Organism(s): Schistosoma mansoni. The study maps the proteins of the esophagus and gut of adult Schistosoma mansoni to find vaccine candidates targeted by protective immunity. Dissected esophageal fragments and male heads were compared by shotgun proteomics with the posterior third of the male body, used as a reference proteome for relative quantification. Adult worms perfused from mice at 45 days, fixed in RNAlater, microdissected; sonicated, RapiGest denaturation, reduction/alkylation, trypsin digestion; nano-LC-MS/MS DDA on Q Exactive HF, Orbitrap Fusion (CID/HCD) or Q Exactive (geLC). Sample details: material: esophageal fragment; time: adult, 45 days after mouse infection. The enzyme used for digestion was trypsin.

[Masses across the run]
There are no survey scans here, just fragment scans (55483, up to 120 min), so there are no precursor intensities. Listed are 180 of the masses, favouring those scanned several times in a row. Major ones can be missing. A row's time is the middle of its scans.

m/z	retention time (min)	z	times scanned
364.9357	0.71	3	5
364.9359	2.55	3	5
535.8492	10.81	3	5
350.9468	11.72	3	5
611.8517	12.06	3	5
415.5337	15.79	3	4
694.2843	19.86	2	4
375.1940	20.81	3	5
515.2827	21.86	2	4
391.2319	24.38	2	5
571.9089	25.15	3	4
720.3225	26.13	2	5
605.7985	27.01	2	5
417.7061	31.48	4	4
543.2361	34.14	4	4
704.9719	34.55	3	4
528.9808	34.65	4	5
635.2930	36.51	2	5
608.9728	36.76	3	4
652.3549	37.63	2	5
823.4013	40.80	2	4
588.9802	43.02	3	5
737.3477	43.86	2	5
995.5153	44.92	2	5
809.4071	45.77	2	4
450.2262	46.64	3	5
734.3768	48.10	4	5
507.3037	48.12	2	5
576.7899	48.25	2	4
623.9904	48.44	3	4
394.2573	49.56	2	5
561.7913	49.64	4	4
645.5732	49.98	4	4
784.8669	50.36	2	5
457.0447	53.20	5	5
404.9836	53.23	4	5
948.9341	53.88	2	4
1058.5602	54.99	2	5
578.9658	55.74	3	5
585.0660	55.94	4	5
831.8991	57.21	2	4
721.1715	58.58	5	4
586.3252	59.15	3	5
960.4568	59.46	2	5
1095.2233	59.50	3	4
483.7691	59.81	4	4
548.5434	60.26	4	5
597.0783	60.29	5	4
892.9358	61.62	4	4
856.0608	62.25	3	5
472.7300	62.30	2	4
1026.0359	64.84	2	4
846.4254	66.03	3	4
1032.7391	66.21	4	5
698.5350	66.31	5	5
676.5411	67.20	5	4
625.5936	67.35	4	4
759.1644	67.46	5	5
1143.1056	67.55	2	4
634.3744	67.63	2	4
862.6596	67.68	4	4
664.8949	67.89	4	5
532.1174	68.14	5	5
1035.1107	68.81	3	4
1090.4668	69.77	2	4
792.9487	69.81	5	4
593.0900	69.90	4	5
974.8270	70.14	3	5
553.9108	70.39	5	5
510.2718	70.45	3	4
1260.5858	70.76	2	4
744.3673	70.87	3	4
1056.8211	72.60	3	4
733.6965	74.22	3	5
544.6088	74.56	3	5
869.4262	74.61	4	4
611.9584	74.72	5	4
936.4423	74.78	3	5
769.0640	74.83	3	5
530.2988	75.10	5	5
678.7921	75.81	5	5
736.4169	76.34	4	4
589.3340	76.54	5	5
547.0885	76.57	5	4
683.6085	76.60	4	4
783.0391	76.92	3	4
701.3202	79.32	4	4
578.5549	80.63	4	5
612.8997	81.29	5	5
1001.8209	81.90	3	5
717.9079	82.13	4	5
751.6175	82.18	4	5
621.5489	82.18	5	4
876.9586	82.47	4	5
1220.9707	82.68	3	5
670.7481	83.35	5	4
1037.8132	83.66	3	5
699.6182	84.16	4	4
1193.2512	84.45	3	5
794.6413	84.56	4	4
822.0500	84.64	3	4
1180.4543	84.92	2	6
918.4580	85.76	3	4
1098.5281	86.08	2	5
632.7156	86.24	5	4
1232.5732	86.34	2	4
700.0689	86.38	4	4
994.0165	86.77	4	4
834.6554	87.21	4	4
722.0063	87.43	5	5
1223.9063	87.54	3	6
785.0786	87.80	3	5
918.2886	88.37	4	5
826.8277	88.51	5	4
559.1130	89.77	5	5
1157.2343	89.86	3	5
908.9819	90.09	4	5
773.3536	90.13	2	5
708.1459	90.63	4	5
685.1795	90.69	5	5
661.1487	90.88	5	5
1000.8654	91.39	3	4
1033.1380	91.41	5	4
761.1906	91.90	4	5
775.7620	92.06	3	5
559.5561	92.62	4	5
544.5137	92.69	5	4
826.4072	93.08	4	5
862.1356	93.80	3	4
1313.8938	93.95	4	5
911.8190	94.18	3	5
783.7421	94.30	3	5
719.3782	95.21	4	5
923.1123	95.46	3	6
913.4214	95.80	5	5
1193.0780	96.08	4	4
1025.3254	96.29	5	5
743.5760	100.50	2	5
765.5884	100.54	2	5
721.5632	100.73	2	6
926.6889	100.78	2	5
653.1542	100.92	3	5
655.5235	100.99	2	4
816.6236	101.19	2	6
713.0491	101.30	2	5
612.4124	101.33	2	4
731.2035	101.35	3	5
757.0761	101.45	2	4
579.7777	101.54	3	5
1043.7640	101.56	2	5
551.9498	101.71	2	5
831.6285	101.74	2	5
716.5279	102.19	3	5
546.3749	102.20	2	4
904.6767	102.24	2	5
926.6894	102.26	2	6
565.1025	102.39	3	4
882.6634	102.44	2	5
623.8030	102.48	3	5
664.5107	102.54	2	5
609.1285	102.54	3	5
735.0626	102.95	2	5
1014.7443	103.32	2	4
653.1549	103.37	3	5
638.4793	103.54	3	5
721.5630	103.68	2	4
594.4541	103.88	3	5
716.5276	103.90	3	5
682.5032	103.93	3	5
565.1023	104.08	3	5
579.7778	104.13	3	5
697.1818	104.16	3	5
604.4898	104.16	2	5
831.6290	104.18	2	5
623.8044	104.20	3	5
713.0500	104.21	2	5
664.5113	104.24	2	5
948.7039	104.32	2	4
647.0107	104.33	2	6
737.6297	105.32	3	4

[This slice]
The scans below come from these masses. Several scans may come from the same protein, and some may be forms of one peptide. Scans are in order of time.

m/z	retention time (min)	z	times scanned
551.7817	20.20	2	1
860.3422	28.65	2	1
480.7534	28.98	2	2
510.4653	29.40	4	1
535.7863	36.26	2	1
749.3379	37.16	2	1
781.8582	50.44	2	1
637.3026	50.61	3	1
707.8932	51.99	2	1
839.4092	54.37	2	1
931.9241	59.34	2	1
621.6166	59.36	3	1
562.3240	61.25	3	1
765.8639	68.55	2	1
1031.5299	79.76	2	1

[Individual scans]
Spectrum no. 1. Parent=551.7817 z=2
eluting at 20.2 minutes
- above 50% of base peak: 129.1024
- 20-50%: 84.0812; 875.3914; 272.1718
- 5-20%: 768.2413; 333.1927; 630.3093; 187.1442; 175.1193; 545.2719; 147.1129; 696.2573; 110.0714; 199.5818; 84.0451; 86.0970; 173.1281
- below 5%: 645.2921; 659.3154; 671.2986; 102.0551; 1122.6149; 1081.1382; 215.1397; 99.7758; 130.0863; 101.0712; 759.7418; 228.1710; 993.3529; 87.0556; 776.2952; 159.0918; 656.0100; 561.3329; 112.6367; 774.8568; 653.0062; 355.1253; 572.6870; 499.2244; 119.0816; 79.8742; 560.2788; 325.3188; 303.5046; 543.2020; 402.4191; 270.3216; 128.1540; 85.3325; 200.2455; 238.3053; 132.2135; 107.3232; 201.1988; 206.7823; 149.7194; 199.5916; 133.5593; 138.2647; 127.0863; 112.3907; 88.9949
Interpreted peaks: 147.1129: y1, 333.1927: y2, 545.2719: y4, 659.3154: y5, 875.3914: y7, 228.1710: b2, 129.1024: y1-H2O, 130.0863: y1-NH3, 84.0451: immonium E-H2O, 84.0812: immonium K-NH3, 87.0556: immonium N, 102.0551: immonium E, 159.0918: immonium W
Best candidate: VKSENPDWK 0.99

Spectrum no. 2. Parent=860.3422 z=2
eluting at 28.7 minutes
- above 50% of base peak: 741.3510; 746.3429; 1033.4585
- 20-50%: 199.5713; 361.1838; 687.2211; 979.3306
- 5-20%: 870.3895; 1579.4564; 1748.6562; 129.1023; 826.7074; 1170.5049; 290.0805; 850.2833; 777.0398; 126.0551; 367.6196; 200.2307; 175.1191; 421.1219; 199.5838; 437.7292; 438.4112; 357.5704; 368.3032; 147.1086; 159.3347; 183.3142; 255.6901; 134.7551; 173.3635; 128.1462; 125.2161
Interpreted peaks: 175.1191: y1, 361.1838: y3, 741.3510: y7, 870.3895: y8, 1033.4585: y9, 1170.5049: y10, 290.0805: b2, 421.1219: b3, 687.2211: b5, 850.2833: b6, 979.3306: b7
Best candidate: C[+57.0215]EMEHYEPPADEGR 0.99

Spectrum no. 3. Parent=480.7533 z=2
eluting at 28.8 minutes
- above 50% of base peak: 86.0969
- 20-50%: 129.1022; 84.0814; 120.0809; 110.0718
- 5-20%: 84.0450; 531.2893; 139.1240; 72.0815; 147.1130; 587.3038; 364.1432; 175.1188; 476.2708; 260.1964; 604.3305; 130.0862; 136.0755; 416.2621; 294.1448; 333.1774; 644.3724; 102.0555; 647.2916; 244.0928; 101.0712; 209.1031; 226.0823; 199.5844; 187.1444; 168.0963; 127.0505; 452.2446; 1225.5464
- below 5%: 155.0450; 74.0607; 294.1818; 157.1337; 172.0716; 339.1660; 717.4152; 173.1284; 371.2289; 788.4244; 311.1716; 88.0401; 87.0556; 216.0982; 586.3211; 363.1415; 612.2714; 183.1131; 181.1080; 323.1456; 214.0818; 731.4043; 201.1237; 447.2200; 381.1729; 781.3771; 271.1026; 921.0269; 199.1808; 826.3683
Interpreted peaks: 147.1130: y1, 260.1964: y2, 476.2708: y4, 604.3305: y5, 717.4152: y6, 244.0928: b2, 129.1022: y1-H2O, 130.0862: y1-NH3, 371.2289: y3-H2O, 586.3211: y5-H2O, 587.3038: y5-NH3, 226.0823: b2-H2O, 339.1660: b3-H2O, 102.0555: a1, 216.0982: a2, 84.0450: immonium E-H2O, 84.0814: immonium K-NH3, 86.0969: immonium L/I, 87.0556: immonium N, 101.0712: immonium Q
Best candidate: ENIQSELK 0.99

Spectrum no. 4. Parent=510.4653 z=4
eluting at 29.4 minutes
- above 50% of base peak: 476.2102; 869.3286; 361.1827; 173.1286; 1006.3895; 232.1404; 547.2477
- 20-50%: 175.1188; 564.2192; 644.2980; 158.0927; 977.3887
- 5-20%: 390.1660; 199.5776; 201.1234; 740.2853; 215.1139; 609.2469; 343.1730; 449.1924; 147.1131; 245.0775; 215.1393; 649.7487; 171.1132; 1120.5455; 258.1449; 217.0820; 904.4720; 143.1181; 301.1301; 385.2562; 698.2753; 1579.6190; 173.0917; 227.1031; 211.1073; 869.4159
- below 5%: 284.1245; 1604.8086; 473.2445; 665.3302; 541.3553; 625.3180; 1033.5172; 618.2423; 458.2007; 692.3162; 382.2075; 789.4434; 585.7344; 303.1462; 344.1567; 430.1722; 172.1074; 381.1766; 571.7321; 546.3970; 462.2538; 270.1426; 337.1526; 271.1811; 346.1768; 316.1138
Relative to scan 2, this peptide measures about 319.16 Da heavier. Shared peaks include scan 2's y1 and y3. Shifted by that mass: scan 2's b2 to 609.2469 (b4 here), b3 to 740.2853 (b5 here), b5 to 1006.3895 (b7 here).
Interpreted peaks: 175.1188: y1, 232.1404: y2, 361.1827: y3, 476.2102: y4, 547.2477: y5, 644.2980: y6, 609.2469: b4, 740.2853: b5, 869.3286: b6, 1006.3895: b7, 649.7487: b9(2+), 698.2753: b10(2+), 158.0927: y1-NH3, 215.1139: y2-NH3, 343.1730: y3-H2O, 344.1567: y3-NH3, 458.2007: y4-H2O, 303.1462: b2-NH3, 217.0820: internal DE-CO, 227.1031: internal EP, 245.0775: internal DE, 284.1245: internal PAD, 301.1301: internal HY, 316.1138: internal ADE, 381.1766: internal PPAD, 390.1660: internal YEP, 430.1722: internal EHY
Best candidate: YRC[+57.0215]EMEHYEPPADEGR 0.99

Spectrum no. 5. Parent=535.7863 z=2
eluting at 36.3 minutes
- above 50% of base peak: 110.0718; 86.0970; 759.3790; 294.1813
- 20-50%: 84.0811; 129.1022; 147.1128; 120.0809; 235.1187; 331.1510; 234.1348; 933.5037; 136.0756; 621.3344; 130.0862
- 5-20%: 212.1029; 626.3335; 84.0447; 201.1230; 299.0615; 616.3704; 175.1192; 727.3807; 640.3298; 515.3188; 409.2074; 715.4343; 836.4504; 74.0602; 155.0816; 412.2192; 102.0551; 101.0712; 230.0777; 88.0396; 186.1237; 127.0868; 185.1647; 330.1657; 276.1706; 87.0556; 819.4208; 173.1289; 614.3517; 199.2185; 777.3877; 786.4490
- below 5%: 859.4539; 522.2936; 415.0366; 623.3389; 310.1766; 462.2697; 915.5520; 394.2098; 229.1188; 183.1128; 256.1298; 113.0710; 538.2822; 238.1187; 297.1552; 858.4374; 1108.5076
Interpreted peaks: 147.1128: y1, 294.1813: y2, 409.2074: y3, 522.2936: y4, 623.3389: y5, 836.4504: y7, 933.5037: y8, 235.1187: b2, 777.3877: b7, 129.1022: y1-H2O, 130.0862: y1-NH3, 276.1706: y2-H2O, 819.4208: y7-NH3, 331.1510: b3-H2O, 759.3790: b7-H2O, 173.1289: internal VT-CO, 183.1128: internal VT-H2O, 201.1230: internal VT, 212.1029: internal PN, 229.1188: internal LD, 330.1657: internal TLD, 412.2192: internal PNVT, 640.3298: internal PNVTLD, 74.0602: immonium T, 84.0811: immonium K-NH3, 86.0970: immonium L/I, 87.0556: immonium N, 88.0396: immonium D, 110.0718: immonium H, 120.0809: immonium F
Best candidate: HPNVTLDFK 0.99

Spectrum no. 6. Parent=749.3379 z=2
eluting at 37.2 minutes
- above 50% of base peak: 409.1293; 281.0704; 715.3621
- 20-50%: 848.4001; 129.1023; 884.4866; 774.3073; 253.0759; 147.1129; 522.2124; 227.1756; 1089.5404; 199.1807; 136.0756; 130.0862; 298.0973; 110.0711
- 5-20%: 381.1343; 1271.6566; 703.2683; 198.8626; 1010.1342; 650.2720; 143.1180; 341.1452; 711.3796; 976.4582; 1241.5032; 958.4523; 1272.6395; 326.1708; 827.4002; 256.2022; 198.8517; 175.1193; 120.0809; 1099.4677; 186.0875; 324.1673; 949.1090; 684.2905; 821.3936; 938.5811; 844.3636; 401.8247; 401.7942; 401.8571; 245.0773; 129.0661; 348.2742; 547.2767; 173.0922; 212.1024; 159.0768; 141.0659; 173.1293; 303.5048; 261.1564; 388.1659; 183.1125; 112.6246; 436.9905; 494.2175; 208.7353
Interpreted peaks: 147.1129: y1, 547.2767: y5, 848.4001: y8, 976.4582: y9, 1089.5404: y10, 281.0704: b2, 409.1293: b3, 522.2124: b4, 650.2720: b5, 129.1023: y1-H2O, 130.0862: y1-NH3, 958.4523: y9-H2O, 253.0759: a2, 381.1343: a3, 494.2175: a4, 110.0711: immonium H
Best candidate: C[+39.9949]HQLQTEADDAVK 0.75; another sequence or form 0.25

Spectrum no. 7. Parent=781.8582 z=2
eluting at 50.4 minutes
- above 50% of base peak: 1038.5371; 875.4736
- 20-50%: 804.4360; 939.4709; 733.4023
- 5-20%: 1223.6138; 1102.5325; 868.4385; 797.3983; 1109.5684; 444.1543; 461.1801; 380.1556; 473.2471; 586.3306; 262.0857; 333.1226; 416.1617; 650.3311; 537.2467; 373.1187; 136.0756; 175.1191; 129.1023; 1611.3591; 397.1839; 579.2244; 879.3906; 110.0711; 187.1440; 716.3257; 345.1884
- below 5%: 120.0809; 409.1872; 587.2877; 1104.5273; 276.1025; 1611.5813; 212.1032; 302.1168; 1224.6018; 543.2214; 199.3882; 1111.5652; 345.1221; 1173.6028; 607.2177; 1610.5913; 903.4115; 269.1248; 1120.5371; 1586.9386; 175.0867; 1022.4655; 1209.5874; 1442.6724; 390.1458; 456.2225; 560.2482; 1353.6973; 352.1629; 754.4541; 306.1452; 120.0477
Interpreted peaks: 175.1191: y1, 409.1872: y3, 537.2467: y4, 650.3311: y5, 797.3983: y6, 868.4385: y7, 939.4709: y8, 1102.5325: y9, 587.2877: y10(2+), 276.1025: b3, 390.1458: b4, 461.1801: b5, 345.1884: y3-CH4SO, 473.2471: y4-CH4SO, 586.3306: y5-CH4SO, 733.4023: y6-CH4SO, 804.4360: y7-CH4SO, 875.4736: y8-CH4SO, 1038.5371: y9-CH4SO, 1109.5684: y10-CH4SO, 1223.6138: y11-CH4SO, 212.1032: b3-CH4SO, 373.1187: b4-NH3, 397.1839: b5-CH4SO, 444.1543: b5-NH3, 560.2482: b6-CH4SO, 607.2177: b6-NH3, 306.1452: internal AYA, 333.1226: internal AM[+15.9949]N, 120.0809: immonium F, 136.0756: immonium Y
Best candidate: GAM[+15.9949]NAYAAFLQSM[+15.9949]R 0.99

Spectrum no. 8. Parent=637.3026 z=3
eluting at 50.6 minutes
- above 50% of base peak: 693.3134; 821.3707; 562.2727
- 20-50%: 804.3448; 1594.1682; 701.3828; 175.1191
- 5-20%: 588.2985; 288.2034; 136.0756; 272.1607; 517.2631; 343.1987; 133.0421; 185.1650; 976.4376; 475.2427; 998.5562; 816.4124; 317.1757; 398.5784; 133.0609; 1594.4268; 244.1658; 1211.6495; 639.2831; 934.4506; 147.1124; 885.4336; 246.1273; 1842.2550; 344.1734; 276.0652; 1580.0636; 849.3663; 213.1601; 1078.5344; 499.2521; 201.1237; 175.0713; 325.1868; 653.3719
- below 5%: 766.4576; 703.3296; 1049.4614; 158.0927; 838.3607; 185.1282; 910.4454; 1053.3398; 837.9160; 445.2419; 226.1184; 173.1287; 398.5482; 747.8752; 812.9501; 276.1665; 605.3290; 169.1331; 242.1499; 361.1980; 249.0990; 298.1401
Interpreted peaks: 175.1191: y1, 361.1980: y2, 475.2427: y3, 562.2727: y4, 693.3134: y5, 821.3707: y6, 934.4506: y7, 175.0713: b2, 517.2631: b5, 588.2985: b6, 701.3828: b7, 816.4124: b8, 976.4376: b9, 158.0927: y1-NH3, 344.1734: y2-NH3, 804.3448: y6-NH3, 499.2521: b5-H2O, 185.1282: internal AI, 242.1499: internal LQ, 276.0652: internal DC[+57.0215], 343.1987: internal DKV, 133.0421: immonium C(cam)
Best candidate: SSDKVAIDC[+57.0215]LQMSNWR 0.99

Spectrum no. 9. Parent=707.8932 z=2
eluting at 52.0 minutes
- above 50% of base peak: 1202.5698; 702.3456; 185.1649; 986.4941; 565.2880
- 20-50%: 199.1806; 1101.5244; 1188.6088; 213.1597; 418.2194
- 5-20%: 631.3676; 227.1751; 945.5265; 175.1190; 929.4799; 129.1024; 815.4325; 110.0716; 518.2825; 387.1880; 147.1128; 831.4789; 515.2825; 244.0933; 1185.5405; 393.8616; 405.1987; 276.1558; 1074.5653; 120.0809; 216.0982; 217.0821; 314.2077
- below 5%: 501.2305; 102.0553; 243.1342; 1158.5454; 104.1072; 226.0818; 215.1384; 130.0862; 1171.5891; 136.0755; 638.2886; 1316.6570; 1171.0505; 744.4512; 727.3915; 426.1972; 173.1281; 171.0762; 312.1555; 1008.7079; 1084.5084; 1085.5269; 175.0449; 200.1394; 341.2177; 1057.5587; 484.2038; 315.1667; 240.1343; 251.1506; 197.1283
Interpreted peaks: 147.1128: y1, 276.1558: y2, 405.1987: y3, 518.2825: y4, 631.3676: y5, 744.4512: y6, 831.4789: y7, 945.5265: y8, 1074.5653: y9, 1188.6088: y10, 227.1751: b2, 341.2177: b3, 129.1024: y1-H2O, 130.0862: y1-NH3, 387.1880: y3-H2O, 1171.5891: y10-NH3, 199.1806: a2, 315.1667: internal NSL, 102.0553: immonium E
Best candidate: LLNENSLLLEEK 0.99
Probable co-eluting peptide: VLTDGNLHFGWR, 2+, precursor 707.86. Ions: 175.1190: y1, 213.1597: b2, 314.2077: b3, 418.2194: y3, 565.2880: y4, 702.3456: y5, 815.4325: y6, 929.4799: y7, 986.4941: y8, 1101.5244: y9, 1202.5698: y10

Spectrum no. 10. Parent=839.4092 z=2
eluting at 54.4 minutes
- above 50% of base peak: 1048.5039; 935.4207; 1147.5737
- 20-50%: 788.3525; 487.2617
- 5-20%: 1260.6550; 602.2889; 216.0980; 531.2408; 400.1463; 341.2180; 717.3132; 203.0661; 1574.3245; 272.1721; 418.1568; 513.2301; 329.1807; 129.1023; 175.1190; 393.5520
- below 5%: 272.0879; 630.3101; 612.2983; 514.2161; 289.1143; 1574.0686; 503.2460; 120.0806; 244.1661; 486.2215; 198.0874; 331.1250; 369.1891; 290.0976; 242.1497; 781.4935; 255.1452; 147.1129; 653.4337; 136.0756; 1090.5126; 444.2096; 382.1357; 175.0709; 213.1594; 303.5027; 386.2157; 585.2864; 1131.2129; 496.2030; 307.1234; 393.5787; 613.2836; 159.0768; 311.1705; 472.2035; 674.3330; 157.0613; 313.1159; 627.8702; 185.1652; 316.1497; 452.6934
Interpreted peaks: 175.1190: y1, 272.1721: y2, 386.2157: y3, 487.2617: y4, 602.2889: y5, 717.3132: y6, 788.3525: y7, 935.4207: y8, 1048.5039: y9, 1147.5737: y10, 1260.6550: y11, 203.0661: b2, 290.0976: b3, 418.1568: b4, 531.2408: b5, 630.3101: b6, 255.1452: y2-NH3, 369.1891: y3-NH3, 272.0879: b3-H2O, 400.1463: b4-H2O, 513.2301: b5-H2O, 514.2161: b5-NH3, 612.2983: b6-H2O, 613.2836: b6-NH3, 175.0709: a2, 503.2460: a5, 185.1652: internal LV-CO, 198.0874: internal SQ-H2O, 213.1594: internal LV, 216.0980: internal SQ, 242.1497: internal QL, 311.1705: internal SQL-H2O, 313.1159: internal DSQ-H2O, 329.1807: internal SQL, 331.1250: internal DSQ, 341.2180: internal QLV, 444.2096: internal DSQL, 120.0806: immonium F
Best candidate: SDSQLVIFADDTNPR 0.99

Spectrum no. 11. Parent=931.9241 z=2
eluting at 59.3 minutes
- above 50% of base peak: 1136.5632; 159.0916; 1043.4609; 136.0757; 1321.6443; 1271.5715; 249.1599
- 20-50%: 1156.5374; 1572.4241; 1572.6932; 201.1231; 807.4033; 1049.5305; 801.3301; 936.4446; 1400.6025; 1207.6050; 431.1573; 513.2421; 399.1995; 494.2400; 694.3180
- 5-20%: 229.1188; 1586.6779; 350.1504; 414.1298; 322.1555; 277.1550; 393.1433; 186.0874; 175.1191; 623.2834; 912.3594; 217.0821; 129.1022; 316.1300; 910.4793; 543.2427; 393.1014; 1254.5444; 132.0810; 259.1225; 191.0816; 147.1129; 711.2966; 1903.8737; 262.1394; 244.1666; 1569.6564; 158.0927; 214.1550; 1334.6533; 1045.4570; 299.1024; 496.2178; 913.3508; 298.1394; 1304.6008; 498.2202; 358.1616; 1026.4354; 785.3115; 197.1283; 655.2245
Interpreted peaks: 147.1129: y1, 262.1394: y2, 399.1995: y3, 513.2421: y4, 801.3301: y6, 1043.4609: y8, 1156.5374: y9, 1271.5715: y10, 1400.6025: y11, 1586.6779: y12, 277.1550: b2, 129.1022: y1-H2O, 496.2178: y4-NH3, 623.2834: y5-H2O, 912.3594: y7-H2O, 913.3508: y7-NH3, 1026.4354: y8-NH3, 1254.5444: y10-NH3, 1569.6564: y12-NH3, 249.1599: a2, 316.1300: internal WE, 322.1555: internal YW-CO, 350.1504: internal YW, 431.1573: internal WED, 136.0757: immonium Y, 159.0916: immonium W
Best candidate: IYWEDLLEC[+57.0215]QNHDK 0.99
Probable co-eluting peptide: DLENANASLELAETSMR, 2+, precursor 932.44. Ions: 175.1191: y1, 229.1188: b2, 358.1616: b3, 494.2400: y4, 543.2427: b5, 694.3180: y6, 807.4033: y7, 936.4446: y8, 1049.5305: y9, 1136.5632: y10, 1207.6050: y11, 1321.6443: y12

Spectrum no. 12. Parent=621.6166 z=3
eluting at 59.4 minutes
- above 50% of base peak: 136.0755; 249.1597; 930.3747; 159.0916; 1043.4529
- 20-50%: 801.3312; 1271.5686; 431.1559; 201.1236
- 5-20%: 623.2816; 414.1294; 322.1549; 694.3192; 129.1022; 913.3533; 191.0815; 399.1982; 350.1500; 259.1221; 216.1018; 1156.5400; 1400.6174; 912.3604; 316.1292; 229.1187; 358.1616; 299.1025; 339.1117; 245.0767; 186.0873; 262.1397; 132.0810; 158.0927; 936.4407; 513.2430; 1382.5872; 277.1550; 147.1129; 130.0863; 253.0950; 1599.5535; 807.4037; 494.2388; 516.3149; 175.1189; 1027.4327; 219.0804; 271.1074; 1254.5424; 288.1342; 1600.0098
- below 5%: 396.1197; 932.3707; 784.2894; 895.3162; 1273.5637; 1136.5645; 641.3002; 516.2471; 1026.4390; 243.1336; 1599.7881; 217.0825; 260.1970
Same neutral mass as scan 11, at another charge and at about the same time. The peaks in common include that scan's y2, y3, y4, y6, y8, y9, y10 and y11.
Interpreted peaks: 147.1129: y1, 262.1397: y2, 399.1982: y3, 513.2430: y4, 641.3002: y5, 801.3312: y6, 930.3747: y7, 1043.4529: y8, 1156.5400: y9, 1271.5686: y10, 1400.6174: y11, 277.1550: b2, 129.1022: y1-H2O, 130.0863: y1-NH3, 912.3604: y7-H2O, 913.3533: y7-NH3, 1026.4390: y8-NH3, 1254.5424: y10-NH3, 249.1597: a2, 217.0825: internal ED-CO, 243.1336: internal LE, 245.0767: internal ED, 253.0950: internal HD, 288.1342: internal WE-CO, 316.1292: internal WE, 322.1549: internal YW-CO, 350.1500: internal YW, 431.1559: internal WED, 516.2471: internal LLEC[+57.0215], 136.0755: immonium Y, 159.0916: immonium W
Best candidate: IYWEDLLEC[+57.0215]QNHDK 0.99
Probable co-eluting peptide: DLENANASLELAETSMR, 3+, precursor 621.96. Ions: 175.1189: y1, 229.1187: b2, 358.1616: b3, 494.2388: y4, 623.2816: y5, 694.3192: y6, 807.4037: y7, 936.4407: y8, 1136.5645: y10

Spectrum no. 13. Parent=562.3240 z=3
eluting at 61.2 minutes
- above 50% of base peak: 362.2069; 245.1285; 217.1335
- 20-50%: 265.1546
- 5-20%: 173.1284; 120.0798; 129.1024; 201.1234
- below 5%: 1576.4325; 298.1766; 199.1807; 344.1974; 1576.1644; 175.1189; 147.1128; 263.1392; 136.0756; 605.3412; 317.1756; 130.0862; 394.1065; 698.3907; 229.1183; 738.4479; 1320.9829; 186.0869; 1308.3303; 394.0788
Interpreted peaks: none
Best candidate: no confident match

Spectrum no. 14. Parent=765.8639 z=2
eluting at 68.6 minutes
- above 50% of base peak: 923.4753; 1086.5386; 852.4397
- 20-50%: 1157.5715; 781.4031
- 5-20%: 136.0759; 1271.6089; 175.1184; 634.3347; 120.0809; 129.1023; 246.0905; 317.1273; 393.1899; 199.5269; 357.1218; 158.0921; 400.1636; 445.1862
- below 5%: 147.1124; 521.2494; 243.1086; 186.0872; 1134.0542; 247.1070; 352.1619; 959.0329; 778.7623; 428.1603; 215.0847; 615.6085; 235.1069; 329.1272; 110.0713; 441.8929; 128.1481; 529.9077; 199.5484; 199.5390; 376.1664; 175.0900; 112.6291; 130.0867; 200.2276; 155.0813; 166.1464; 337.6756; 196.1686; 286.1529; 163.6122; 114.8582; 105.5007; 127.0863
Interpreted peaks: 175.1184: y1, 393.1899: y3, 521.2494: y4, 634.3347: y5, 781.4031: y6, 852.4397: y7, 923.4753: y8, 1086.5386: y9, 1157.5715: y10, 1271.6089: y11, 445.1862: b5, 158.0921: y1-NH3, 376.1664: y3-NH3, 357.1218: b4-NH3, 428.1603: b5-NH3, 186.0872: internal NA, 235.1069: internal AY, 246.0905: internal MN, 317.1273: internal AMN, 120.0809: immonium F, 136.0759: immonium Y
Best candidate: GAMNAYAAFLQSMR 0.99

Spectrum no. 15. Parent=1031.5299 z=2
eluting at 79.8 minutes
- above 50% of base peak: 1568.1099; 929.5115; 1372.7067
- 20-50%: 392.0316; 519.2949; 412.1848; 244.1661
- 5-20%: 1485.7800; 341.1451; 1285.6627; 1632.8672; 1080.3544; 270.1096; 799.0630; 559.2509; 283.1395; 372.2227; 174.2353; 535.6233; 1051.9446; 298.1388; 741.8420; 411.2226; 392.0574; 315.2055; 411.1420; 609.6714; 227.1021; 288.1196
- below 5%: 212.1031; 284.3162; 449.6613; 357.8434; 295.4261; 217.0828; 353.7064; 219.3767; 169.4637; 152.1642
Interpreted peaks: 244.1661: y2, 315.2055: y3, 372.2227: y4, 519.2949: y5, 929.5115: y9, 1285.6627: y12, 1372.7067: y13, 1485.7800: y14, 1632.8672: y15, 217.0828: b2, 288.1196: b3, 270.1096: b3-H2O, 341.1451: b4-H2O, 412.1848: b5-H2O, 559.2509: b6-H2O, 227.1021: internal PE, 298.1388: internal PEA, 411.2226: internal LPEA
Best candidate: ESAAAFLSENLPEAIFGAPK 0.99

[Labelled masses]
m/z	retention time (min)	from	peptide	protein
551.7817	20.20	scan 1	VKSENPDWK	HMGB1
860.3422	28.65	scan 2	C[+57.0215]EMEHYEPPADEGR	HMGB1
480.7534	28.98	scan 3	ENIQSELK	FYVE-type domain-containing protein (A0A5K4FB48)
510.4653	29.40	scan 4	YRC[+57.0215]EMEHYEPPADEGR	HMGB1
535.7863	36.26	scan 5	HPNVTLDFK	HMGB1
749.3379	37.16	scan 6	C[+39.9949]HQLQTEADDAVK (uncertain)	FYVE-type domain-containing protein (A0A5K4FB48), if the peptide is right
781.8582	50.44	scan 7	GAM[+15.9949]NAYAAFLQSM[+15.9949]R	HMGB1
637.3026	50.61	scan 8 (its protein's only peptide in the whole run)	SSDKVAIDC[+57.0215]LQMSNWR	Defective in cullin neddylation protein (G4V5D9) (rests on one peptide)
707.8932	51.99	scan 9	LLNENSLLLEEK	FYVE-type domain-containing protein (A0A5K4FB48)
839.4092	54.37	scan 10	SDSQLVIFADDTNPR	CPSF_A domain-containing protein (A0A5K4FB81)
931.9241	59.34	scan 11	IYWEDLLEC[+57.0215]QNHDK	NADH dehydrogenase [ubiquinone] iron-sulfur protein 5 (G4VNQ8)
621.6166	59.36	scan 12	IYWEDLLEC[+57.0215]QNHDK	NADH dehydrogenase [ubiquinone] iron-sulfur protein 5 (G4VNQ8)
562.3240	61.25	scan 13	unlabelled	-
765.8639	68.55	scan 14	GAMNAYAAFLQSMR	HMGB1
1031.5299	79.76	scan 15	ESAAAFLSENLPEAIFGAPK	CPSF_A domain-containing protein (A0A5K4FB81)

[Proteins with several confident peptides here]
- Scans 1, 2, 4, 5, 7 and 14: 5 peptides of High mobility group B1 (HMGB1, Q6RYS1). These scans cover residues 10-23, 30-38, 70-85 and 114-122 of its 176 residues.
- Scans 3 and 9: 2 peptides of FYVE-type domain-containing protein (A0A5K4FB48). These scans cover residues 193-204 and 287-294 of its 501 residues. Scan 6 may belong here too.
- Scans 10 and 15: 2 peptides of CPSF_A domain-containing protein (A0A5K4FB81). These scans cover residues 845-864 and 1026-1040 of its 1226 residues.